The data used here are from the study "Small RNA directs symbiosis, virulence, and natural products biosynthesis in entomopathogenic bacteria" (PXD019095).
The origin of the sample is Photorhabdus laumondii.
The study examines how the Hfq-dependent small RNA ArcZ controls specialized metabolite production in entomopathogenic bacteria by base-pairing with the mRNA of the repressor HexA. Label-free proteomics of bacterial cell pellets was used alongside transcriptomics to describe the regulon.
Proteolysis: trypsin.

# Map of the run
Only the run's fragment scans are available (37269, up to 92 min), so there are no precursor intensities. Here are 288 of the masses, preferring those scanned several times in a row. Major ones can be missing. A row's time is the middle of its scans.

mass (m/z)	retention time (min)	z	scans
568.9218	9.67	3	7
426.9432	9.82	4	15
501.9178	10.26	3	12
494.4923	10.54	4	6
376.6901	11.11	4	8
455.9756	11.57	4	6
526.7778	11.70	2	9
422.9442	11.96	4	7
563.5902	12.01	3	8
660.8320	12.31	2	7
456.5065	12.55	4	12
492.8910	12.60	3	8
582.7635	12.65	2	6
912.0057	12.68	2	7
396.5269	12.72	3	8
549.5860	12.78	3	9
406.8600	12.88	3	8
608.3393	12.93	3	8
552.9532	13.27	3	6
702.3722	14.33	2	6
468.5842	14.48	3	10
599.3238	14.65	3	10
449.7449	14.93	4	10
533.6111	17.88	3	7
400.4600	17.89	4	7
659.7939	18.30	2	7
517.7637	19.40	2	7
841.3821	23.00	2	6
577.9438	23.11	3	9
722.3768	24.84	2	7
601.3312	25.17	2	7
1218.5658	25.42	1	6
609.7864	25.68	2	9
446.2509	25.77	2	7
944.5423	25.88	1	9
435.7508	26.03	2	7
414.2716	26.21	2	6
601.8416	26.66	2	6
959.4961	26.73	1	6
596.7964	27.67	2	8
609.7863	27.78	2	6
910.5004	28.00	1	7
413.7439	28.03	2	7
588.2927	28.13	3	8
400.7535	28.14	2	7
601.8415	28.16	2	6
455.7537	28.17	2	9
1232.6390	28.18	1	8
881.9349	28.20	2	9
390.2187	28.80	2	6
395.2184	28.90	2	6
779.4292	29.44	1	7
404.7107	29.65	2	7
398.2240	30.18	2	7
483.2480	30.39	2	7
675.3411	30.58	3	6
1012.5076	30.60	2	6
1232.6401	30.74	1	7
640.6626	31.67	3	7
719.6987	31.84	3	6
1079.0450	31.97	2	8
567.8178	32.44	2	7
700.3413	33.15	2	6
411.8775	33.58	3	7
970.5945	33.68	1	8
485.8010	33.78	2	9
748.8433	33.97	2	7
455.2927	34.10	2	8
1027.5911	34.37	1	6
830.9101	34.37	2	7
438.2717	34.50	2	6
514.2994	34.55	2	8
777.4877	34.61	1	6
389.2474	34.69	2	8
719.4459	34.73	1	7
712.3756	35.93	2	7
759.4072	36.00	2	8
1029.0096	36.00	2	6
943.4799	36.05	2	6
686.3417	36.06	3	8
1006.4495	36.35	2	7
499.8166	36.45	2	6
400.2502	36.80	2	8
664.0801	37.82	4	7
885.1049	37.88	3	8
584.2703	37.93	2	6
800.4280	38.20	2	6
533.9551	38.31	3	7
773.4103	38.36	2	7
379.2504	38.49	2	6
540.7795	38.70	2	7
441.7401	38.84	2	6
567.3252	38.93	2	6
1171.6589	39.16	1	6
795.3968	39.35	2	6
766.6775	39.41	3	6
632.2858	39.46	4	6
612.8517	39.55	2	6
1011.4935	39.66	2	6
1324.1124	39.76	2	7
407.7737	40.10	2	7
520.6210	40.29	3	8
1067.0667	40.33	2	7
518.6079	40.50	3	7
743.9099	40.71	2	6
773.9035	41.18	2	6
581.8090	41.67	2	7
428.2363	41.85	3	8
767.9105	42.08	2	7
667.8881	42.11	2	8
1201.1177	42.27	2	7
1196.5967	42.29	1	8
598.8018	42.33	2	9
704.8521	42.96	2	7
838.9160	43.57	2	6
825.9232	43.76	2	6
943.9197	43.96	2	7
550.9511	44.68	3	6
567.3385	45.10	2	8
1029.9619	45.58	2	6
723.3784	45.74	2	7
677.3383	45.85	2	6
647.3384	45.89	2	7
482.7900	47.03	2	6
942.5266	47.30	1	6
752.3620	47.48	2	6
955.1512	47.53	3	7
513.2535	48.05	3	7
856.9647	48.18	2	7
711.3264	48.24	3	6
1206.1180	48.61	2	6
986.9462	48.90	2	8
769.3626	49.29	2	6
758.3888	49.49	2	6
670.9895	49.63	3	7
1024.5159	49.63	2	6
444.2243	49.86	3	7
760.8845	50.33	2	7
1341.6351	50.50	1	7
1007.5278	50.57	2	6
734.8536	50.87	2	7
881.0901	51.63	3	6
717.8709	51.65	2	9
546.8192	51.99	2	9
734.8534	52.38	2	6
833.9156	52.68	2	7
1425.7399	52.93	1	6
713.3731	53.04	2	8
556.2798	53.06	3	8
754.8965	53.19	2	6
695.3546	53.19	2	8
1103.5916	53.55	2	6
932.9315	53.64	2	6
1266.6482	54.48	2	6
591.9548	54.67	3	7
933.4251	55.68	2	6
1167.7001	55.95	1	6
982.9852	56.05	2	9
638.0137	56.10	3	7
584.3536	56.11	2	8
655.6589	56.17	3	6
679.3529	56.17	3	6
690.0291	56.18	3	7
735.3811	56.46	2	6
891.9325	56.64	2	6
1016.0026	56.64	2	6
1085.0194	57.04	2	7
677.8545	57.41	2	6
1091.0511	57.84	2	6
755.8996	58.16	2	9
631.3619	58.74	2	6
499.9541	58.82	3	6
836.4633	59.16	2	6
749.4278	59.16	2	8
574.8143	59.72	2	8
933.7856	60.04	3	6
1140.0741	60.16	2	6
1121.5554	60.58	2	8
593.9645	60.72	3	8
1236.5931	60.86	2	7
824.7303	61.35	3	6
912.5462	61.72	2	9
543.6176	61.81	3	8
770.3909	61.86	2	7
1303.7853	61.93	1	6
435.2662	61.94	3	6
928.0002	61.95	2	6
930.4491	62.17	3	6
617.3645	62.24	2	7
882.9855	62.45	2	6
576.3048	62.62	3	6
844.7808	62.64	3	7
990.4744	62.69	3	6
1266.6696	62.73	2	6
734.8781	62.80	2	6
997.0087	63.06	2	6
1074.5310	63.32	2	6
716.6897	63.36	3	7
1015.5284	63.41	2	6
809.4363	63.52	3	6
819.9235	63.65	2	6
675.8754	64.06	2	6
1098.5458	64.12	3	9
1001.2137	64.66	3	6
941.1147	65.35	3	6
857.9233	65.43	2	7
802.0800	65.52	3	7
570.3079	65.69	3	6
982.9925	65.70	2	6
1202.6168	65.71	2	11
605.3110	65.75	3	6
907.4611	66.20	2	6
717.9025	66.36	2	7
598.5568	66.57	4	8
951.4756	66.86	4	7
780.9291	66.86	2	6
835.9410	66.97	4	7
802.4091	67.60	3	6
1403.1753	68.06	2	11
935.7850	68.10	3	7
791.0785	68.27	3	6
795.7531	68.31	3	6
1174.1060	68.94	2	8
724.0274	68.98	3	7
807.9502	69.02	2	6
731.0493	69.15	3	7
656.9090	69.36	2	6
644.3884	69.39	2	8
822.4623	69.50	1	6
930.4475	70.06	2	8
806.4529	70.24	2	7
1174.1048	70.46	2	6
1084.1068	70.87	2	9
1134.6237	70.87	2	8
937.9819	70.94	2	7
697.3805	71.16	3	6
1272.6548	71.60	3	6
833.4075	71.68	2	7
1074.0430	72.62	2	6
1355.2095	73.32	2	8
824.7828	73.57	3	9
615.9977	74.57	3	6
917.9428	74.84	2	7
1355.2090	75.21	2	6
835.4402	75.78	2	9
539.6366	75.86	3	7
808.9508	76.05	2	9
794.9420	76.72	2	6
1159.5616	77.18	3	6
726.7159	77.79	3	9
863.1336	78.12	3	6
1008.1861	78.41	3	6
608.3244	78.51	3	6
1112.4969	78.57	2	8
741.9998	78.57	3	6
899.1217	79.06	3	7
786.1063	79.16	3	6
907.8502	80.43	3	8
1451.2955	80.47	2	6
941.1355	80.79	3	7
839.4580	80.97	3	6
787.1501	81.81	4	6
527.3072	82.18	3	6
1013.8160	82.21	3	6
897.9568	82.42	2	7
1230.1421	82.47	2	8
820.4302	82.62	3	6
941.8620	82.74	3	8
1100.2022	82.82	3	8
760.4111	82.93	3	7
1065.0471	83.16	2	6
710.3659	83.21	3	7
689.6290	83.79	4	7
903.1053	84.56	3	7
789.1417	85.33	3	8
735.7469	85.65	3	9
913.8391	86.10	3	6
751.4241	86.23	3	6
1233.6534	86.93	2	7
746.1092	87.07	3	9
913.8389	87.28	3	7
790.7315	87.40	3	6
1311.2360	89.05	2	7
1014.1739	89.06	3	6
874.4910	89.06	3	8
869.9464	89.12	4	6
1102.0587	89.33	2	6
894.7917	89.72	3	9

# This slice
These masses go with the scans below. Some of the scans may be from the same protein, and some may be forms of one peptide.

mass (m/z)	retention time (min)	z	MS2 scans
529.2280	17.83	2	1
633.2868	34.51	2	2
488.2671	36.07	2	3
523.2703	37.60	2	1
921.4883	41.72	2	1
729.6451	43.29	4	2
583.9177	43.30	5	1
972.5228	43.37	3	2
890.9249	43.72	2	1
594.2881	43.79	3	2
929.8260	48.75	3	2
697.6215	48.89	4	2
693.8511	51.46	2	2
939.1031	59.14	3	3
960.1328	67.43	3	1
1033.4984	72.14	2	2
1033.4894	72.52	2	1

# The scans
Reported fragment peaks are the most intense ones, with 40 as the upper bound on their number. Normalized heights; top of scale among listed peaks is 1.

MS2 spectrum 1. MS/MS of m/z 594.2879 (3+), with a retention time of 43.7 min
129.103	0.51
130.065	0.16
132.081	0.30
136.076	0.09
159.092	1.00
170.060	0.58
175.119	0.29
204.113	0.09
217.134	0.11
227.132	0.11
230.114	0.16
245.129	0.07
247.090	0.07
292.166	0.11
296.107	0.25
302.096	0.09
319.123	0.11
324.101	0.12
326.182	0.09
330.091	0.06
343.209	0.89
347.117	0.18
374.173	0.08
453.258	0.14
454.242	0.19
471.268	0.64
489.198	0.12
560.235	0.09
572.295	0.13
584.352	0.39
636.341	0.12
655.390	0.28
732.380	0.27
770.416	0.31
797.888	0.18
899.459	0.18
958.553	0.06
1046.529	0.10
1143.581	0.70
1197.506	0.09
Peaks accounted for:
- y1 +R, 175.119
- y3 +PA, 343.209
- y4 +Q, 471.268
- y5 +I, 584.352
- y6 +A, 655.390
- y7 +D, 770.416
- y8 +E, 899.459
- y9 +F, 1046.529
- y10 +P, 1143.581
- y10²⁺, 572.295
- y11²⁺ +K, 636.341
- y13²⁺ +C(cam)Y, 797.888
- b2 +WC(cam), 347.117
- b9, 1197.506
- y3-NH3, 326.182
- y4-H2O, 453.258
- y4-NH3, 454.242
- a2, 319.123
- int PF-CO, 217.134
- int PF, 245.129
- int YK, 292.166
- int C(cam)Y-CO, 296.107
- int C(cam)Y, 324.101
- int PFE, 374.173
- int PFED, 489.198
- int PFEDA, 560.235
- immonium Y, 136.076
- immonium W, 159.092
Top candidate: WC(cam)YKPFEDAIQPAR
Probability correct: 99%
From: ABC transporter substrate-binding protein (GPY51_08030, A0A6L9JHH2)

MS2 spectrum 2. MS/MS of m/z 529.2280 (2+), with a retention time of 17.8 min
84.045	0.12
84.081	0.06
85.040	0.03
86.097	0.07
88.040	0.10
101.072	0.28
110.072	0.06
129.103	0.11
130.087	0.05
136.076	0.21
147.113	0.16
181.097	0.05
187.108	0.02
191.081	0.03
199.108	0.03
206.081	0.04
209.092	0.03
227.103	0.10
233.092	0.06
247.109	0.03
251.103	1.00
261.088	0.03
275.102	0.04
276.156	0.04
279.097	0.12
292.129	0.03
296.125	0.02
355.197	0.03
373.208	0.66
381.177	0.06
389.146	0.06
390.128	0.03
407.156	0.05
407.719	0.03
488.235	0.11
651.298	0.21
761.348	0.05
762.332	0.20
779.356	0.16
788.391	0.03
Peaks accounted for:
- y1 +K, 147.113
- y2 +E, 276.156
- y3 +P, 373.208
- y4 +D, 488.235
- y5 +Y, 651.298
- y6 +Q, 779.356
- b2 +DY, 279.097
- b3 +Q, 407.156
- y1-H2O, 129.103
- y1-NH3, 130.087
- y3-H2O, 355.197
- y6-H2O, 761.348
- y6-NH3, 762.332
- y6-H2O²⁺, 381.177
- b2-H2O, 261.088
- b3-H2O, 389.146
- b3-NH3, 390.128
- a1, 88.040
- a2, 251.103
- int PE-CO, 199.108
- int PE-H2O, 209.092
- int PE, 227.103
- int YQ, 292.129
- immonium E-H2O, 84.045
- immonium K-NH3, 84.081
- immonium Q, 101.072
- immonium Y, 136.076
Top candidate: DYQYDPEK
Probability correct: 99%
From: ABC transporter substrate-binding protein (GPY51_08030, A0A6L9JHH2)

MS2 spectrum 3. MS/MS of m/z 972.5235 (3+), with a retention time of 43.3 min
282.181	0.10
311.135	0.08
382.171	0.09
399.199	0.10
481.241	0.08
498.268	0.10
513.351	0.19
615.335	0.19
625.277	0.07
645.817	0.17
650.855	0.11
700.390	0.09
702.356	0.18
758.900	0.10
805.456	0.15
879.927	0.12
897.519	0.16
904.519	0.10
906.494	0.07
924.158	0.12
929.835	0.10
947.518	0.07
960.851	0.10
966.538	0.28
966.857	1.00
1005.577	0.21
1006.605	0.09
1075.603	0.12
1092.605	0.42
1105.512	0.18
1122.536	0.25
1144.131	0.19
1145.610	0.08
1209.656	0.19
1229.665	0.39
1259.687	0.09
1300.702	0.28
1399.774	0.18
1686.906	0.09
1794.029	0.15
Peaks accounted for:
- y4, 513.351
- y6 +YE, 805.456
- y7 +V, 904.519
- y8 +T, 1005.577
- y9 +S, 1092.605
- y10 +H, 1229.665
- y10²⁺, 615.335
- y11 +A, 1300.702
- y11²⁺, 650.855
- y12 +V, 1399.774
- y12²⁺, 700.390
- y16, 1794.029
- y16²⁺, 897.519
- y19²⁺ +EQV, 1075.603
- y20²⁺ +H, 1144.131
- y21²⁺ +M, 1209.656
- y25³⁺, 929.835
- b4, 399.199
- b5 +V, 498.268
- b10, 1122.536
- b12²⁺ +PA, 645.817
- b13²⁺ +L, 702.356
- b14²⁺ +I, 758.900
- b16 +VA, 1686.906
- b3-NH3, 311.135
- b4-NH3, 382.171
- b5-NH3, 481.241
- b10-NH3, 1105.512
- parent-NH3³⁺, 966.857
- int PAL, 282.181
Top candidate: QAQAVMHEQVPALIVAHSTVYEPIRK
Probability correct: 99%
From: ABC transporter substrate-binding protein (GPY51_08030, A0A6L9JHH2)

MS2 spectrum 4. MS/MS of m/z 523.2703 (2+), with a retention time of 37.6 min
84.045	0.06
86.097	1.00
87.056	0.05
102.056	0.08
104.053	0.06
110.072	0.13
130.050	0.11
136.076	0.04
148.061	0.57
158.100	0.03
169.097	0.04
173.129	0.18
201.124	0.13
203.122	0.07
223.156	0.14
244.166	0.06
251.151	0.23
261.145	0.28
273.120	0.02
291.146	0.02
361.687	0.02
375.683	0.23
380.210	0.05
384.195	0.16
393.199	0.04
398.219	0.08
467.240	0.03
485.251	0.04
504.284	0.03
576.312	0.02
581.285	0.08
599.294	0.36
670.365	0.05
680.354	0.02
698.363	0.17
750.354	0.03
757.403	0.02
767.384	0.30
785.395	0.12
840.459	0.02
Peaks accounted for:
- y1 +E, 148.061
- y2 +L, 261.145
- b2 +HI, 251.151
- b3 +F, 398.219
- b4 +S, 485.251
- b5 +N, 599.294
- b6 +V, 698.363
- b7 +S, 785.395
- b7²⁺, 393.199
- y1-H2O, 130.050
- b3-H2O, 380.210
- b4-H2O, 467.240
- b5-H2O, 581.285
- b5-H2O²⁺, 291.146
- b6-H2O, 680.354
- b7-H2O, 767.384
- b7-H2O²⁺, 384.195
- a2, 223.156
- a6, 670.365
- a7, 757.403
- int SL-CO, 173.129
- int SL, 201.124
- immonium E-H2O, 84.045
- immonium L/I, 86.097
- immonium N, 87.056
- immonium E, 102.056
- immonium H, 110.072
Top candidate: HIFSNVSLE
Probability correct: 99%
From: ABC transporter substrate-binding protein (GPY51_08030, A0A6L9JHH2)

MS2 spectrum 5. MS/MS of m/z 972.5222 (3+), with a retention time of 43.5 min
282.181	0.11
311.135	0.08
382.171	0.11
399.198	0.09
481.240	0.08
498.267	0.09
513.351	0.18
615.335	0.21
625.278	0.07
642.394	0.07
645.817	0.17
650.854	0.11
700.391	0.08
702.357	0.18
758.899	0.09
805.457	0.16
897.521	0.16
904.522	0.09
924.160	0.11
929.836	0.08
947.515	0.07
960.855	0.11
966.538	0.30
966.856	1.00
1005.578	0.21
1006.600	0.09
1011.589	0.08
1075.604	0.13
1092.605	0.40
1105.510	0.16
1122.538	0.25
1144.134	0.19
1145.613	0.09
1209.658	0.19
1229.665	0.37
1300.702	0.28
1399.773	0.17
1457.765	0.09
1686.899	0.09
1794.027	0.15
The same precursor as scan 3 and at about the same time. The peaks in common include scan 3's y12, y12²⁺, y16, y16²⁺, y19²⁺, y20²⁺, y21²⁺ and y25³⁺.
Peaks accounted for:
- y4, 513.351
- y5 +E, 642.394
- y6 +Y, 805.457
- y7 +V, 904.522
- y8 +T, 1005.578
- y9 +S, 1092.605
- y10 +H, 1229.665
- y10²⁺, 615.335
- y11 +A, 1300.702
- y11²⁺, 650.854
- y12 +V, 1399.773
- y12²⁺, 700.391
- y16, 1794.027
- y16²⁺, 897.521
- y19²⁺ +EQV, 1075.604
- y20²⁺ +H, 1144.134
- y21²⁺ +M, 1209.658
- y25³⁺, 929.836
- b4, 399.198
- b5 +V, 498.267
- b10, 1122.538
- b12²⁺ +PA, 645.817
- b13²⁺ +L, 702.357
- b14²⁺ +I, 758.899
- b16 +VA, 1686.899
- b3-NH3, 311.135
- b4-NH3, 382.171
- b5-NH3, 481.240
- b10-NH3, 1105.510
- parent-NH3³⁺, 966.856
- int PAL, 282.181
Top candidate: QAQAVMHEQVPALIVAHSTVYEPIRK
Probability correct: 99%
From: ABC transporter substrate-binding protein (GPY51_08030, A0A6L9JHH2)

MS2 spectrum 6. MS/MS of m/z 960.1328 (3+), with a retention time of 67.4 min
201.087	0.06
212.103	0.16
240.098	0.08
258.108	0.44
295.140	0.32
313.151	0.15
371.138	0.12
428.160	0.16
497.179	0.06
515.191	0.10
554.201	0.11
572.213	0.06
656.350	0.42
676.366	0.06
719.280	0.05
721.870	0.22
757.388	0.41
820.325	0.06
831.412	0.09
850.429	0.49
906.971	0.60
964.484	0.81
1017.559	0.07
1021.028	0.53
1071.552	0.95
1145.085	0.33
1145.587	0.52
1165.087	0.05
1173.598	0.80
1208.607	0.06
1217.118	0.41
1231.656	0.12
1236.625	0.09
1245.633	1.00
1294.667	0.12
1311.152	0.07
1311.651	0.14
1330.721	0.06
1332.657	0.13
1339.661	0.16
Peaks accounted for:
- y7, 831.412
- y11²⁺, 656.350
- y12²⁺ +M, 721.870
- y13²⁺ +A, 757.388
- y14²⁺ +W, 850.429
- y15²⁺ +L, 906.971
- y16²⁺ +D, 964.484
- y17²⁺ +I, 1021.028
- y18²⁺ +T, 1071.552
- y19²⁺ +F, 1145.085
- y20²⁺ +G, 1173.598
- y21²⁺ +S, 1217.118
- y22²⁺ +G, 1245.633
- y23²⁺ +M, 1311.152
- y24²⁺ +G, 1339.661
- b2 +EA, 201.087
- b3 +G, 258.108
- y11-NH3, 1294.667
- y20-NH3²⁺, 1165.087
- y21-NH3²⁺, 1208.607
- y22-H2O²⁺, 1236.625
- b3-H2O, 240.098
- b4-H2O, 371.138
- b5-H2O, 428.160
- b6-H2O, 515.191
- b7-H2O, 572.213
- b8-H2O, 719.280
- b9-H2O, 820.325
- int NP, 212.103
- y19²⁺ iso1, 1145.587
- y23²⁺ iso1, 1311.651
Top candidate: EAGMGSGFTIDLWAMPVQRPYNPNAR
Probability correct: 99%
From: ABC transporter substrate-binding protein (GPY51_08030, A0A6L9JHH2)

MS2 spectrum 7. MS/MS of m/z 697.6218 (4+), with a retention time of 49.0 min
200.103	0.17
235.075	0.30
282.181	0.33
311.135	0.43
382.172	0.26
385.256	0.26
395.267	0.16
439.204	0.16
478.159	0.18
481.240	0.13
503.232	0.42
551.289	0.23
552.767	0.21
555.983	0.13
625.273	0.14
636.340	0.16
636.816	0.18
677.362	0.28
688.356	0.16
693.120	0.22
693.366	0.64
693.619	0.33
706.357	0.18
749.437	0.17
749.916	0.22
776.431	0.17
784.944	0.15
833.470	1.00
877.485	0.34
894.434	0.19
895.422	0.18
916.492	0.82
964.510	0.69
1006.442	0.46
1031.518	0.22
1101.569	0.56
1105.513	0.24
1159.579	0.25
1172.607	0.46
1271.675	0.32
Relative to scan 5, the neutral mass is about 128.09 Da lighter. Shifted by that mass: scan 5's y4 to 385.256 (y3 here), y6 to 677.362 (y5 here), y7 to 776.431 (y6 here), y8 to 877.485 (y7 here), y9 to 964.510 (y8 here).
Peaks accounted for:
- y3 +PIR, 385.256
- y5 +YE, 677.362
- y6 +V, 776.431
- y7 +T, 877.485
- y8 +S, 964.510
- y9 +H, 1101.569
- y9²⁺, 551.289
- y10 +A, 1172.607
- y11 +V, 1271.675
- y11²⁺, 636.340
- y14²⁺ +ALI, 784.944
- y15²⁺ +P, 833.470
- y15³⁺, 555.983
- b2 +QA, 200.103
- b3-NH3, 311.135
- b4-NH3, 382.172
- b5-NH3, 481.240
- b8-H2O²⁺, 439.204
- b9-NH3, 1006.442
- b9-H2O²⁺, 503.232
- b10-NH3, 1105.513
- b10-H2O²⁺, 552.767
- b12-H2O²⁺, 636.816
- parent-H2O⁴⁺, 693.120
- parent-NH3⁴⁺, 693.366
- int PAL, 282.181
- int PALI, 395.267
- parent-NH3⁴⁺ iso1, 693.619
Top candidate: QAQAVMHEQVPALIVAHSTVYEPIR
Probability correct: 99%
From: ABC transporter substrate-binding protein (GPY51_08030, A0A6L9JHH2)

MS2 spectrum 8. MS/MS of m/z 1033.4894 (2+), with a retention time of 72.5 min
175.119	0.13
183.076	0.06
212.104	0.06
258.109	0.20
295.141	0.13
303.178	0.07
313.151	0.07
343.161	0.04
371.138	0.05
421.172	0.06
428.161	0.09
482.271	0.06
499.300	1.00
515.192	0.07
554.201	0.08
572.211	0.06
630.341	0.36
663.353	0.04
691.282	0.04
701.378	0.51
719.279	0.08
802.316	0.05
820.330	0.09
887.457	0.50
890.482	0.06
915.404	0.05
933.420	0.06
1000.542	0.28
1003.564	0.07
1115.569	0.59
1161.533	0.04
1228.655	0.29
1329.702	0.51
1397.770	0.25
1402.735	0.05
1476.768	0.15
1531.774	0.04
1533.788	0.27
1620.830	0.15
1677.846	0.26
Peaks accounted for:
- y1 +R, 175.119
- y2 +Q, 303.178
- y4 +PV, 499.300
- y5 +M, 630.341
- y6 +A, 701.378
- y7 +W, 887.457
- y8 +L, 1000.542
- y9 +D, 1115.569
- y10 +I, 1228.655
- y11 +T, 1329.702
- y12 +F, 1476.768
- y13 +G, 1533.788
- y14 +S, 1620.830
- y15 +G, 1677.846
- b3 +EAG, 258.109
- y4-NH3, 482.271
- b2-H2O, 183.076
- b4-H2O, 371.138
- b5-H2O, 428.161
- b6-H2O, 515.192
- b7-H2O, 572.211
- b8-H2O, 719.279
- b9-H2O, 820.330
- b12-H2O, 1161.533
Top candidate: EAGMGSGFTIDLWAMPVQR
Probability correct: 90%
From: ABC transporter substrate-binding protein (GPY51_08030, A0A6L9JHH2)

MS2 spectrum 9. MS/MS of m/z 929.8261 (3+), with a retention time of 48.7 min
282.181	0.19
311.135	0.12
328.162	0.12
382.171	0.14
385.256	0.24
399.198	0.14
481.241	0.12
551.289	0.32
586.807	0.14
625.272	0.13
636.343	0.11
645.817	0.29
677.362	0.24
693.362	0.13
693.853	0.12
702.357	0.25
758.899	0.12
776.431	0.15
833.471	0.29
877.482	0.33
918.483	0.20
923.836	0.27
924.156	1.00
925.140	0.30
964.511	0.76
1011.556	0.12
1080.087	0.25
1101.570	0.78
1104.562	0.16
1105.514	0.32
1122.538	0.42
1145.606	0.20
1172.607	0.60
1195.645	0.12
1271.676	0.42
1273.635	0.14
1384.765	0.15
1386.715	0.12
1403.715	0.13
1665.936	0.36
The same neutral mass as scan 7, at another charge and at about the same time. Shared peaks include scan 7's y7, y8, y9, y9²⁺, y10, y11, y11²⁺ and y15²⁺.
Peaks accounted for:
- y3 +PIR, 385.256
- y5 +YE, 677.362
- y6 +V, 776.431
- y7 +T, 877.482
- y8 +S, 964.511
- y9 +H, 1101.570
- y9²⁺, 551.289
- y10 +A, 1172.607
- y10²⁺, 586.807
- y11 +V, 1271.676
- y11²⁺, 636.343
- y12 +I, 1384.765
- y15 +PAL, 1665.936
- y15²⁺, 833.471
- y18²⁺ +EQV, 1011.556
- y19²⁺ +H, 1080.087
- y20²⁺ +M, 1145.606
- b3 +QAQ, 328.162
- b4 +A, 399.198
- b10, 1122.538
- b12²⁺ +PA, 645.817
- b13 +L, 1403.715
- b13²⁺, 702.357
- b14²⁺ +I, 758.899
- b3-NH3, 311.135
- b4-NH3, 382.171
- b5-NH3, 481.241
- b10-NH3, 1105.514
- b13-NH3²⁺, 693.853
- parent-NH3³⁺, 924.156
- int PAL, 282.181
Top candidate: QAQAVMHEQVPALIVAHSTVYEPIR
Probability correct: 99%
From: ABC transporter substrate-binding protein (GPY51_08030, A0A6L9JHH2)

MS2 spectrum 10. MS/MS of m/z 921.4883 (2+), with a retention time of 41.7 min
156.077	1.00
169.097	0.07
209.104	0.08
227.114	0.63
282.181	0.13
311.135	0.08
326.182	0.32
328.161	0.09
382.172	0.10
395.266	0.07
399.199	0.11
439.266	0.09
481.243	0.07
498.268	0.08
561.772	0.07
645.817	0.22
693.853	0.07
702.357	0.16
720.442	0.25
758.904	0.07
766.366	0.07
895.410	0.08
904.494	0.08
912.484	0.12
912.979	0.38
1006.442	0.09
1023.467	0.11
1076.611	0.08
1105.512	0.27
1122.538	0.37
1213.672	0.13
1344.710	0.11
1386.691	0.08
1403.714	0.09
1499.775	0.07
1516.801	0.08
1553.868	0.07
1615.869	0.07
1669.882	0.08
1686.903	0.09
Against scan 9, this peptide measures about 945.49 Da lighter. Shared peaks include that scan's b3, b4, b10, b12²⁺, b13, b13²⁺ and b14²⁺. Shifted by that mass: that scan's y9 to 156.077 (y1 here), y10 to 227.114 (y2 here), y11 to 326.182 (y3 here), y12 to 439.266 (y4 here), y15 to 720.442 (y7 here).
Peaks accounted for:
- y1 +H, 156.077
- y2 +A, 227.114
- y3 +V, 326.182
- y4 +I, 439.266
- y7 +PAL, 720.442
- y10 +EQV, 1076.611
- y11 +H, 1213.672
- y12 +M, 1344.710
- b3 +QAQ, 328.161
- b4 +A, 399.199
- b5 +V, 498.268
- b7 +MH, 766.366
- b8 +E, 895.410
- b9 +Q, 1023.467
- b10 +V, 1122.538
- b10²⁺, 561.772
- b12²⁺ +PA, 645.817
- b13 +L, 1403.714
- b13²⁺, 702.357
- b14 +I, 1516.801
- b14²⁺, 758.904
- b15 +V, 1615.869
- b16 +A, 1686.903
- y2-H2O, 209.104
- b3-NH3, 311.135
- b4-NH3, 382.172
- b5-NH3, 481.243
- b9-NH3, 1006.442
- b10-NH3, 1105.512
- b13-NH3, 1386.691
- b14-NH3, 1499.775
- b16-NH3, 1669.882
- parent-H2O²⁺, 912.484
- parent-NH3²⁺, 912.979
- int PA, 169.097
- int PAL, 282.181
- int PALI, 395.266
Top candidate: QAQAVMHEQVPALIVAH
Probability correct: 99%
From: ABC transporter substrate-binding protein (GPY51_08030, A0A6L9JHH2)

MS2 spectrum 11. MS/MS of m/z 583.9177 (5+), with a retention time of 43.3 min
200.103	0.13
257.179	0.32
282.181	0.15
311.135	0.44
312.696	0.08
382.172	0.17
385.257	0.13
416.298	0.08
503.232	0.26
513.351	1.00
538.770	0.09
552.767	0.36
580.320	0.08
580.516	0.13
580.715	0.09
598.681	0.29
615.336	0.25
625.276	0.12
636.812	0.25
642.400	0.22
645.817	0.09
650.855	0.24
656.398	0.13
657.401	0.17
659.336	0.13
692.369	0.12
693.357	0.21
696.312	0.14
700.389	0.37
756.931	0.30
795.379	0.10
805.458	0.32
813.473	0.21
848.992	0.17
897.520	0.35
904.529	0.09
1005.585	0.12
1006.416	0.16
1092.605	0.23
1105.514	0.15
Same neutral mass as scan 3, in a different charge state and at about the same time. Shared peaks include that scan's y4, y6, y7, y9, y10²⁺, y11²⁺, y12²⁺ and y16²⁺.
Peaks accounted for:
- y3 +IRK, 416.298
- y4 +P, 513.351
- y4²⁺, 257.179
- y5 +E, 642.400
- y6 +Y, 805.458
- y7 +V, 904.529
- y9 +ST, 1092.605
- y10²⁺ +H, 615.336
- y11²⁺ +A, 650.855
- y12²⁺ +V, 700.389
- y13²⁺ +I, 756.931
- y14²⁺ +L, 813.473
- y15²⁺ +A, 848.992
- y16²⁺ +P, 897.520
- y16³⁺, 598.681
- b2 +QA, 200.103
- b12²⁺, 645.817
- y5-H2O²⁺, 312.696
- b3-NH3, 311.135
- b4-NH3, 382.172
- b9-H2O²⁺, 503.232
- b10-NH3, 1105.514
- b10-H2O²⁺, 552.767
- b12-H2O²⁺, 636.812
- b13-H2O²⁺, 693.357
- parent-H2O⁵⁺, 580.320
- parent-NH3⁵⁺, 580.516
- int PAL, 282.181
- parent-NH3⁵⁺ iso1, 580.715
Top candidate: QAQAVMHEQVPALIVAHSTVYEPIRK
Probability correct: 99%
From: ABC transporter substrate-binding protein (GPY51_08030, A0A6L9JHH2)

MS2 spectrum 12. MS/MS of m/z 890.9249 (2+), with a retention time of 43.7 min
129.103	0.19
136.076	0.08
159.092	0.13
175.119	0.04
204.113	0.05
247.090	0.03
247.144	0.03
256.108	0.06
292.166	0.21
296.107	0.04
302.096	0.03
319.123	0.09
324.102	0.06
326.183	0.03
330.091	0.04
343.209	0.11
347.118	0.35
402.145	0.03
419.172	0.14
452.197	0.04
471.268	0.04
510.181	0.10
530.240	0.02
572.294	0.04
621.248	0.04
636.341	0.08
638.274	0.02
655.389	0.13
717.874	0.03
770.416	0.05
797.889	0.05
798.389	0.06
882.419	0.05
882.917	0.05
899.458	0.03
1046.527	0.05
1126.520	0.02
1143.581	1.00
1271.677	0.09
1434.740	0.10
The same neutral mass as scan 1, in a different charge state and at about the same time. The peaks in common include scan 1's y6, y7, y8, y9, y10, y10²⁺, y11²⁺ and y13²⁺.
Peaks accounted for:
- y1 +R, 175.119
- y3 +PA, 343.209
- y4 +Q, 471.268
- y6 +AI, 655.389
- y7 +D, 770.416
- y8 +E, 899.458
- y9 +F, 1046.527
- y10 +P, 1143.581
- y10²⁺, 572.294
- y11 +K, 1271.677
- y11²⁺, 636.341
- y12 +Y, 1434.740
- y12²⁺, 717.874
- y13²⁺ +C(cam), 797.889
- b2 +WC(cam), 347.118
- b3 +Y, 510.181
- b4 +K, 638.274
- y3-NH3, 326.183
- b4-NH3, 621.248
- a2, 319.123
- int YK, 292.166
- int C(cam)Y-CO, 296.107
- int C(cam)Y, 324.102
- int C(cam)YK, 452.197
- immonium Y, 136.076
- immonium W, 159.092
- y13²⁺ iso1, 798.389
Top candidate: WC(cam)YKPFEDAIQPAR
Probability correct: 99%
From: ABC transporter substrate-binding protein (GPY51_08030, A0A6L9JHH2)

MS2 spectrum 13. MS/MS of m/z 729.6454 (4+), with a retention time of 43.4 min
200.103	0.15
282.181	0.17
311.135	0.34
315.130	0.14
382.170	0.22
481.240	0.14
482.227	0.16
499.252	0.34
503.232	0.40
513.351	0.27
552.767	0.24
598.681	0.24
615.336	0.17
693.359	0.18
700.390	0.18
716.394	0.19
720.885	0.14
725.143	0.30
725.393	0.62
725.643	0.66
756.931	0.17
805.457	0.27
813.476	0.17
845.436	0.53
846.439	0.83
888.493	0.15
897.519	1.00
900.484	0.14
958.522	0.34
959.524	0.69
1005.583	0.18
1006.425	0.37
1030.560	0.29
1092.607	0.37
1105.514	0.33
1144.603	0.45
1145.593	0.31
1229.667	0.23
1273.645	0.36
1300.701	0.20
The same neutral mass as scan 11, in a different charge state and at about the same time. Recurring here: scan 11's y6, y9, y10²⁺, y12²⁺, y13²⁺, y14²⁺, y16²⁺ and y16³⁺.
Peaks accounted for:
- y4, 513.351
- y6 +YE, 805.457
- y8 +TV, 1005.583
- y9 +S, 1092.607
- y10 +H, 1229.667
- y10²⁺, 615.336
- y11 +A, 1300.701
- y12²⁺ +V, 700.390
- y13²⁺ +I, 756.931
- y14²⁺ +L, 813.476
- y16²⁺ +PA, 897.519
- y16³⁺, 598.681
- b2 +QA, 200.103
- b3-NH3, 311.135
- b4-NH3, 382.170
- b5-NH3, 481.240
- b9-H2O²⁺, 503.232
- b10-NH3, 1105.514
- b10-H2O²⁺, 552.767
- b13-H2O²⁺, 693.359
- parent-H2O⁴⁺, 725.143
- parent-NH3⁴⁺, 725.393
- int PAL, 282.181
- parent-NH3⁴⁺ iso1, 725.643
Top candidate: QAQAVMHEQVPALIVAHSTVYEPIRK
Probability correct: 90%
From: ABC transporter substrate-binding protein (GPY51_08030, A0A6L9JHH2)

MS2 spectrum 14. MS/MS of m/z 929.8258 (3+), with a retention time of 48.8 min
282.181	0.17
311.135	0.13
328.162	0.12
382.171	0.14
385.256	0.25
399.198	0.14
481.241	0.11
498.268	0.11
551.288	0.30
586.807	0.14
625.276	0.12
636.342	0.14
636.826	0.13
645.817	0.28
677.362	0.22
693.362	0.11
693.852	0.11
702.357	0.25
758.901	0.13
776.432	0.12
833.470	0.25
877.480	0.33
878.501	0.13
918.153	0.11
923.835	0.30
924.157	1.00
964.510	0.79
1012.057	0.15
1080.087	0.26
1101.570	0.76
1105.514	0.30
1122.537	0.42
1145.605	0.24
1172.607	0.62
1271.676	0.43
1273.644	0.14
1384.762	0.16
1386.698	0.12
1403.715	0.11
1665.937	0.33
Same precursor as scan 9 and at about the same time. Shared peaks include scan 9's y10²⁺, y11, y11²⁺, y12, y15, y15²⁺, y19²⁺ and y20²⁺.
Peaks accounted for:
- y3 +PIR, 385.256
- y5 +YE, 677.362
- y6 +V, 776.432
- y7 +T, 877.480
- y8 +S, 964.510
- y9 +H, 1101.570
- y9²⁺, 551.288
- y10 +A, 1172.607
- y10²⁺, 586.807
- y11 +V, 1271.676
- y11²⁺, 636.342
- y12 +I, 1384.762
- y15 +PAL, 1665.937
- y15²⁺, 833.470
- y19²⁺, 1080.087
- y20²⁺ +M, 1145.605
- b3 +QAQ, 328.162
- b4 +A, 399.198
- b5 +V, 498.268
- b10, 1122.537
- b12²⁺ +PA, 645.817
- b13 +L, 1403.715
- b13²⁺, 702.357
- b14²⁺ +I, 758.901
- b3-NH3, 311.135
- b4-NH3, 382.171
- b5-NH3, 481.241
- b10-NH3, 1105.514
- b13-NH3²⁺, 693.852
- parent-NH3³⁺, 924.157
- int PAL, 282.181
Top candidate: QAQAVMHEQVPALIVAHSTVYEPIR
Probability correct: 99%
From: ABC transporter substrate-binding protein (GPY51_08030, A0A6L9JHH2)

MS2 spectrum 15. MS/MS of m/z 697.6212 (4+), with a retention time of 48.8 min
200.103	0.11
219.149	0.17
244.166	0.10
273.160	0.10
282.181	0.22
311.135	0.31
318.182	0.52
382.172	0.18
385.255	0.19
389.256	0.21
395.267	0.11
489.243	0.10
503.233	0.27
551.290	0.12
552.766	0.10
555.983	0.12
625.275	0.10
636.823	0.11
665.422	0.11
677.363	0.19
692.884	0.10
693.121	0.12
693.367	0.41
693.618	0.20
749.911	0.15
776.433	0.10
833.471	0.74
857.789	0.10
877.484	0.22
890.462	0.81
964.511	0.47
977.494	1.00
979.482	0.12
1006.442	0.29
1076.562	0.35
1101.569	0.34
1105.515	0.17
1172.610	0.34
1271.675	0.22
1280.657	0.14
The same neutral mass as scan 14, in a different charge state and at about the same time. Recurring here: scan 14's y6, y7, y8, y9, y9²⁺, y10, y11 and y15²⁺.
Peaks accounted for:
- y3 +PIR, 385.255
- y5 +YE, 677.363
- y6 +V, 776.433
- y7 +T, 877.484
- y8 +S, 964.511
- y9 +H, 1101.569
- y9²⁺, 551.290
- y10 +A, 1172.610
- y11 +V, 1271.675
- y12²⁺ +I, 692.884
- y15²⁺ +PAL, 833.471
- y15³⁺, 555.983
- b2 +QA, 200.103
- b3-NH3, 311.135
- b4-NH3, 382.172
- b9-NH3, 1006.442
- b9-H2O²⁺, 503.233
- b10-NH3, 1105.515
- b10-H2O²⁺, 552.766
- parent-H2O⁴⁺, 693.121
- parent-NH3⁴⁺, 693.367
- int PAL, 282.181
- int PALI, 395.267
- int VYEP, 489.243
- parent-NH3⁴⁺ iso1, 693.618
Top candidate: QAQAVMHEQVPALIVAHSTVYEPIR
Probability correct: 90%
From: ABC transporter substrate-binding protein (GPY51_08030, A0A6L9JHH2)

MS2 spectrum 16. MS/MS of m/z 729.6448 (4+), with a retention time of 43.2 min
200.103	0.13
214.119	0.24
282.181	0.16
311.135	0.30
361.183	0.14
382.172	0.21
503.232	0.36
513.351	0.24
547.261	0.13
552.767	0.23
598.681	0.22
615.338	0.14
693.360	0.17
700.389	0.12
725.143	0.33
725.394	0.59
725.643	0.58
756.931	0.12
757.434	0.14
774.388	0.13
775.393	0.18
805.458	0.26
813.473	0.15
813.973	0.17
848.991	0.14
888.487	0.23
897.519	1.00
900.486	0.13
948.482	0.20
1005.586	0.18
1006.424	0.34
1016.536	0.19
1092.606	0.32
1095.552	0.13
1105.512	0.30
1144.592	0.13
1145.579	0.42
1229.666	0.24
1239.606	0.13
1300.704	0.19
The same neutral mass as scan 3, in a different charge state and at about the same time. The peaks in common include scan 3's y4, y6, y9, y10, y10²⁺, y11, y12²⁺ and y16²⁺.
Peaks accounted for:
- y4, 513.351
- y6 +YE, 805.458
- y9 +STV, 1092.606
- y10 +H, 1229.666
- y10²⁺, 615.338
- y11 +A, 1300.704
- y12²⁺ +V, 700.389
- y13²⁺ +I, 756.931
- y14²⁺ +L, 813.473
- y15²⁺ +A, 848.991
- y16²⁺ +P, 897.519
- y16³⁺, 598.681
- b2 +QA, 200.103
- b3-NH3, 311.135
- b4-NH3, 382.172
- b9-H2O²⁺, 503.232
- b10-NH3, 1105.512
- b10-H2O²⁺, 552.767
- b13-H2O²⁺, 693.360
- parent-H2O⁴⁺, 725.143
- parent-NH3⁴⁺, 725.394
- int PAL, 282.181
- parent-NH3⁴⁺ iso1, 725.643
- y13²⁺ iso1, 757.434
- y14²⁺ iso1, 813.973
Top candidate: QAQAVMHEQVPALIVAHSTVYEPIRK
Probability correct: 90%
From: ABC transporter substrate-binding protein (GPY51_08030, A0A6L9JHH2)

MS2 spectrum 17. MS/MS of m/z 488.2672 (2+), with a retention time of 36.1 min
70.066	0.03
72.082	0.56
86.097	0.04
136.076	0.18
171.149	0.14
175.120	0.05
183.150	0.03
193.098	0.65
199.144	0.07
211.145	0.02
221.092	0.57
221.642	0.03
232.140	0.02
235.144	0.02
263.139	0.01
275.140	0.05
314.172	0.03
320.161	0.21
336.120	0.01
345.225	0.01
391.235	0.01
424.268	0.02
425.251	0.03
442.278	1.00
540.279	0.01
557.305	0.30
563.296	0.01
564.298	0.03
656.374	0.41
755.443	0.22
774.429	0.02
Peaks accounted for:
- y1 +R, 175.120
- y2 +G, 232.140
- y3 +L, 345.225
- y4 +P, 442.278
- y4²⁺, 221.642
- y5 +D, 557.305
- y6 +V, 656.374
- y7 +V, 755.443
- b2 +GY, 221.092
- b3 +V, 320.161
- y4-H2O, 424.268
- y4-NH3, 425.251
- y5-NH3, 540.279
- a2, 193.098
- int VV-CO, 171.149
- int PL-CO, 183.150
- int VV, 199.144
- int PL, 211.145
- int YV-CO, 235.144
- int YV, 263.139
- int VVD, 314.172
- immonium P, 70.066
- immonium V, 72.082
- immonium L/I, 86.097
- immonium Y, 136.076
Top candidate: GYVVDPLGR
Probability correct: 99%
From: ABC transporter substrate-binding protein (GPY51_08030, A0A6L9JHH2)

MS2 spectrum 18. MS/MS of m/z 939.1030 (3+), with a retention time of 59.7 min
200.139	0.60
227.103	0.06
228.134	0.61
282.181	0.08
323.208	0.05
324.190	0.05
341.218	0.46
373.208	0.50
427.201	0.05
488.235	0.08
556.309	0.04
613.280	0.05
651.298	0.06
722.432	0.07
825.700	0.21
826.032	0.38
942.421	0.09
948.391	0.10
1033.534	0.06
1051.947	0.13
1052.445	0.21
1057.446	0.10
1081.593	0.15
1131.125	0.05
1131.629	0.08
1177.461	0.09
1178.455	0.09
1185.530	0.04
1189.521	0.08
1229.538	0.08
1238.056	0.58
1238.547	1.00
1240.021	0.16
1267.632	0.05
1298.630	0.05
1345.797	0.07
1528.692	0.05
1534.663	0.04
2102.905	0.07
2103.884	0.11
Compared with scan 2, the neutral mass is about 1757.85 Da heavier. The peaks in common include that scan's y3, y4 and y5.
Peaks accounted for:
- y3 +PEK, 373.208
- y4 +D, 488.235
- y5 +Y, 651.298
- y7 +YQ, 942.421
- y8 +D, 1057.446
- y10 +LK, 1298.630
- y19²⁺, 1189.521
- y20²⁺ +P, 1238.056
- y20³⁺, 825.700
- b2 +NL, 228.134
- b3 +I, 341.218
- y20-NH3²⁺, 1229.538
- b3-H2O, 323.208
- b3-NH3, 324.190
- a2, 200.139
- int PE, 227.103
- int PPTM, 427.201
- int PPTMW, 613.280
- y20³⁺ iso1, 826.032
- y20²⁺ iso1, 1238.547
Top candidate: NLIPPTMWGYDNDLKDYQYDPEK
Probability correct: 90%
From: ABC transporter substrate-binding protein (GPY51_08030, A0A6L9JHH2)

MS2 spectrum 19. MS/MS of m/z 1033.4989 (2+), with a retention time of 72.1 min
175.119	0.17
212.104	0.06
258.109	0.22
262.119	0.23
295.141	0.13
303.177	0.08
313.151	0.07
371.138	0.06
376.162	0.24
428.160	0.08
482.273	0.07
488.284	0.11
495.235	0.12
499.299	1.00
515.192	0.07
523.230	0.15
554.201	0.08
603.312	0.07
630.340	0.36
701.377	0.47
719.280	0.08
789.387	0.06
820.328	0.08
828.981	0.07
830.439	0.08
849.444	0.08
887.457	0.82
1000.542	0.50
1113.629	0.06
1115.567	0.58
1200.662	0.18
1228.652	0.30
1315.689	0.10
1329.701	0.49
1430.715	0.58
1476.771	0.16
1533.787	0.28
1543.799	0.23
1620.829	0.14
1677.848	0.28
The same precursor as scan 8 and at about the same time. Recurring here: that scan's y8, y9, y10, y11, y12, y13, y14 and y15.
Peaks accounted for:
- y1 +R, 175.119
- y2 +Q, 303.177
- y4 +PV, 499.299
- y5 +M, 630.340
- y6 +A, 701.377
- y7 +W, 887.457
- y8 +L, 1000.542
- y9 +D, 1115.567
- y10 +I, 1228.652
- y11 +T, 1329.701
- y12 +F, 1476.771
- y13 +G, 1533.787
- y14 +S, 1620.829
- y15 +G, 1677.848
- b3 +EAG, 258.109
- y4-NH3, 482.273
- b4-H2O, 371.138
- b5-H2O, 428.160
- b6-H2O, 515.192
- b8-H2O, 719.280
- b9-H2O, 820.328
Top candidate: EAGMGSGFTIDLWAMPVQR
Probability correct: 99%
From: ABC transporter substrate-binding protein (GPY51_08030, A0A6L9JHH2)

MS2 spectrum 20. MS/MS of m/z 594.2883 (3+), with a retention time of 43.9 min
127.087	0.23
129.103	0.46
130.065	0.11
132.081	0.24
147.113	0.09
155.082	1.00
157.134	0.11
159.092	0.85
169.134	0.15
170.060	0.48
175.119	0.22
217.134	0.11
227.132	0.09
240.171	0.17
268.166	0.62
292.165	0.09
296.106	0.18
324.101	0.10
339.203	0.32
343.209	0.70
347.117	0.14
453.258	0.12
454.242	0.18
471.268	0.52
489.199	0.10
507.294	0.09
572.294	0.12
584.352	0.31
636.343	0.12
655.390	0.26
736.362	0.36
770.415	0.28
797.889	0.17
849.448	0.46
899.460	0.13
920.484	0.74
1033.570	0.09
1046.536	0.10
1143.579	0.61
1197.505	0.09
The same precursor as scan 1 and at about the same time. The peaks in common include that scan's y6, y7, y8, y9, y10, y10²⁺, y11²⁺ and y13²⁺.
Peaks accounted for:
- y1 +R, 175.119
- y3 +PA, 343.209
- y4 +Q, 471.268
- y5 +I, 584.352
- y6 +A, 655.390
- y7 +D, 770.415
- y8 +E, 899.460
- y9 +F, 1046.536
- y10 +P, 1143.579
- y10²⁺, 572.294
- y11²⁺ +K, 636.343
- y13²⁺ +C(cam)Y, 797.889
- b2 +WC(cam), 347.117
- b9, 1197.505
- y4-H2O, 453.258
- y4-NH3, 454.242
- int YK, 292.165
- int C(cam)Y-CO, 296.106
- int C(cam)Y, 324.101
- int IQP, 339.203
- int PFED, 489.199
- immonium W, 159.092
Top candidate: WC(cam)YKPFEDAIQPAR
Probability correct: 99%
From: ABC transporter substrate-binding protein (GPY51_08030, A0A6L9JHH2)

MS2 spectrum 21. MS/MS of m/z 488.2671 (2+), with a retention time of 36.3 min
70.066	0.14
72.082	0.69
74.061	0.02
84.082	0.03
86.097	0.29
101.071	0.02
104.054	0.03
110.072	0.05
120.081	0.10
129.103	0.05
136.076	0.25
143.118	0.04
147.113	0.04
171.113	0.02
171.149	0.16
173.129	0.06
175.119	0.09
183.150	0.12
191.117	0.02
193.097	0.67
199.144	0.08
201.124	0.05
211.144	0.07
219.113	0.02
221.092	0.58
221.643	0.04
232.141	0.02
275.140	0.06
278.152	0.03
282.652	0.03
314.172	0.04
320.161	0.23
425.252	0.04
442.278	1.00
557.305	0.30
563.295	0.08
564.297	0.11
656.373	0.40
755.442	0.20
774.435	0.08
The same precursor as scan 17 and at about the same time. Recurring here: that scan's b3, y1, y2, y4, y4²⁺, y5, y6 and y7.
Peaks accounted for:
- y1 +R, 175.119
- y2 +G, 232.141
- y4 +PL, 442.278
- y4²⁺, 221.643
- y5 +D, 557.305
- y6 +V, 656.373
- y7 +V, 755.442
- b2 +GY, 221.092
- b3 +V, 320.161
- y4-NH3, 425.252
- a2, 193.097
- int LG-CO, 143.118
- int LG, 171.113
- int VV-CO, 171.149
- int PL-CO, 183.150
- int VV, 199.144
- int PL, 211.144
- int VVD, 314.172
- immonium P, 70.066
- immonium V, 72.082
- immonium L/I, 86.097
- immonium Y, 136.076
Top candidate: GYVVDPLGR
Probability correct: 99%
From: ABC transporter substrate-binding protein (GPY51_08030, A0A6L9JHH2)

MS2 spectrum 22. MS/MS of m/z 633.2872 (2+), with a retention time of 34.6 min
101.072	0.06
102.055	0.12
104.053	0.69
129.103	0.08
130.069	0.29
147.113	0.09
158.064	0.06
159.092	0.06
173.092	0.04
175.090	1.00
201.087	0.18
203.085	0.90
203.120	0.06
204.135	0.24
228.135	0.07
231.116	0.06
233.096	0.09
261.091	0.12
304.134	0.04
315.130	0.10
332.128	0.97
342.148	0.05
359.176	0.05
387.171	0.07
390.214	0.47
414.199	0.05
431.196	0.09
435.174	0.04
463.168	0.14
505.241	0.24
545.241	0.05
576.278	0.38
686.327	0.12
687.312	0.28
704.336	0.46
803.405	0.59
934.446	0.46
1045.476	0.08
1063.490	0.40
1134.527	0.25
Peaks accounted for:
- y1 +K, 147.113
- y2 +G, 204.135
- y3 +W, 390.214
- y4 +D, 505.241
- y5 +A, 576.278
- y6 +Q, 704.336
- y7 +V, 803.405
- y8 +M, 934.446
- y9 +E, 1063.490
- y10 +A, 1134.527
- b2 +MA, 203.085
- b3 +E, 332.128
- b4 +M, 463.168
- y1-H2O, 129.103
- y6-H2O, 686.327
- y6-NH3, 687.312
- y9-H2O, 1045.476
- a2, 175.090
- a3, 304.134
- a4, 435.174
- int AE-CO, 173.092
- int AE, 201.087
- int MV-CO, 203.120
- int VQ, 228.135
- int MV, 231.116
- int EM-CO, 233.096
- int EM, 261.091
- int QAD, 315.130
- int MVQ, 359.176
- int VQAD, 414.199
- int AEMV, 431.196
- immonium Q, 101.072
- immonium E, 102.055
- immonium M, 104.053
- immonium W, 159.092
Top candidate: MAEMVQADWGK
Probability correct: 99%
From: ABC transporter substrate-binding protein (GPY51_08030, A0A6L9JHH2)

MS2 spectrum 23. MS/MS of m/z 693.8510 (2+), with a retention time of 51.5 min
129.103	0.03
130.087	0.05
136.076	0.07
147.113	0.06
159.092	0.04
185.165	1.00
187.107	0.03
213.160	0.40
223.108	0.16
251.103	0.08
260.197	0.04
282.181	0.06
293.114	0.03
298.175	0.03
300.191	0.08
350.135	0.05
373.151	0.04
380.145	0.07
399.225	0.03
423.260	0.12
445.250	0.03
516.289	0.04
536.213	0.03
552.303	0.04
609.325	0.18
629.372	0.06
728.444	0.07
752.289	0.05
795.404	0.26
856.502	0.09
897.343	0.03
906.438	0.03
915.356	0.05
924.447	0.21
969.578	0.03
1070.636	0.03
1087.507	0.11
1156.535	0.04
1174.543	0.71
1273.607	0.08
Peaks accounted for:
- y1 +K, 147.113
- y2 +L, 260.197
- y3 +Y, 423.260
- y4 +E, 552.303
- y5 +G, 609.325
- y6 +W, 795.404
- y7 +E, 924.447
- y8 +Y, 1087.507
- y9 +S, 1174.543
- y10 +V, 1273.607
- b2 +IV, 213.160
- b3 +S, 300.191
- y1-H2O, 129.103
- y1-NH3, 130.087
- y7-H2O, 906.438
- y9-H2O, 1156.535
- b3-H2O, 282.181
- a2, 185.165
- int VS, 187.107
- int SY-CO, 223.108
- int SY, 251.103
- int YE, 293.114
- int GEY, 350.135
- int EWG, 373.151
- int SYE, 380.145
- int YEWG, 536.213
- immonium Y, 136.076
- immonium W, 159.092
Top candidate: IVSYEWGEYLK
Probability correct: 99%
From: ABC transporter substrate-binding protein (GPY51_08030, A0A6L9JHH2)

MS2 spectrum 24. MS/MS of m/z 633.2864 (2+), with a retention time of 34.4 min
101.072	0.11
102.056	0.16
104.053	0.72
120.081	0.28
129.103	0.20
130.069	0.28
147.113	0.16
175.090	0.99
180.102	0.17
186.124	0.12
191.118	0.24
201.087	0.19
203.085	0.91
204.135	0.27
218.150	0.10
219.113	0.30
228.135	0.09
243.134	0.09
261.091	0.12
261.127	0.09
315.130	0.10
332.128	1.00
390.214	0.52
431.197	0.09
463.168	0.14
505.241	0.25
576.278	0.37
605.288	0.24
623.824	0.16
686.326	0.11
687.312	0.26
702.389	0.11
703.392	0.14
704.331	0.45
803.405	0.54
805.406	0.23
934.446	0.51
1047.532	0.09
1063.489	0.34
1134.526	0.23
The same precursor as scan 22 and at about the same time. The peaks in common include that scan's y3, y4, y5, y6, y7, y8, y9 and y10.
Peaks accounted for:
- y1 +K, 147.113
- y2 +G, 204.135
- y3 +W, 390.214
- y4 +D, 505.241
- y5 +A, 576.278
- y6 +Q, 704.331
- y7 +V, 803.405
- y8 +M, 934.446
- y9 +E, 1063.489
- y10 +A, 1134.526
- b2 +MA, 203.085
- b3 +E, 332.128
- b4 +M, 463.168
- y1-H2O, 129.103
- y2-H2O, 186.124
- y6-H2O, 686.326
- y6-NH3, 687.312
- a2, 175.090
- int AE, 201.087
- int VQ, 228.135
- int EM, 261.091
- int QAD, 315.130
- int AEMV, 431.197
- immonium Q, 101.072
- immonium E, 102.056
- immonium M, 104.053
Top candidate: MAEMVQADWGK
Probability correct: 99%
From: ABC transporter substrate-binding protein (GPY51_08030, A0A6L9JHH2)

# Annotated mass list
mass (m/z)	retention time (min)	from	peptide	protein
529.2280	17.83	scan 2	DYQYDPEK	ABC transporter substrate-binding protein (A0A6L9JHH2)
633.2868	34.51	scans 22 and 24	MAEMVQADWGK	ABC transporter substrate-binding protein (A0A6L9JHH2)
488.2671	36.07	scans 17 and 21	GYVVDPLGR	ABC transporter substrate-binding protein (A0A6L9JHH2)
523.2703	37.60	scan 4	HIFSNVSLE	ABC transporter substrate-binding protein (A0A6L9JHH2)
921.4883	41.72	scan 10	QAQAVMHEQVPALIVAH	ABC transporter substrate-binding protein (A0A6L9JHH2)
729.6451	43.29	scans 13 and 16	QAQAVMHEQVPALIVAHSTVYEPIRK	ABC transporter substrate-binding protein (A0A6L9JHH2)
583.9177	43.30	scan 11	QAQAVMHEQVPALIVAHSTVYEPIRK	ABC transporter substrate-binding protein (A0A6L9JHH2)
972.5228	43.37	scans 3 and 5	QAQAVMHEQVPALIVAHSTVYEPIRK	ABC transporter substrate-binding protein (A0A6L9JHH2)
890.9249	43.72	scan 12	WC(cam)YKPFEDAIQPAR	ABC transporter substrate-binding protein (A0A6L9JHH2)
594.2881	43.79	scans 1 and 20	WC(cam)YKPFEDAIQPAR	ABC transporter substrate-binding protein (A0A6L9JHH2)
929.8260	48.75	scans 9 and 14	QAQAVMHEQVPALIVAHSTVYEPIR	ABC transporter substrate-binding protein (A0A6L9JHH2)
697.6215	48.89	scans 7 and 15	QAQAVMHEQVPALIVAHSTVYEPIR	ABC transporter substrate-binding protein (A0A6L9JHH2)
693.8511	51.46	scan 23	IVSYEWGEYLK	ABC transporter substrate-binding protein (A0A6L9JHH2)
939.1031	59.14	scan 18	NLIPPTMWGYDNDLKDYQYDPEK	ABC transporter substrate-binding protein (A0A6L9JHH2)
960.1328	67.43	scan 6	EAGMGSGFTIDLWAMPVQRPYNPNAR	ABC transporter substrate-binding protein (A0A6L9JHH2)
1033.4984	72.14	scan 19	EAGMGSGFTIDLWAMPVQR	ABC transporter substrate-binding protein (A0A6L9JHH2)
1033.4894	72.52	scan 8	EAGMGSGFTIDLWAMPVQR	ABC transporter substrate-binding protein (A0A6L9JHH2)

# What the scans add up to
- Scans 1, 2, 3, 4, 5, 6, 7, 8, 9, 10, 11, 12, 13, 14, 15, 16, 17, 18, 19, 20, 21, 22, 23 and 24: 12 peptides of ABC transporter substrate-binding protein (GPY51_08030, A0A6L9JHH2). These scans cover residues 336-358, 365-390, 392-402, 409-419, 462-475, 489-514 and 518-535 of its 535 residues.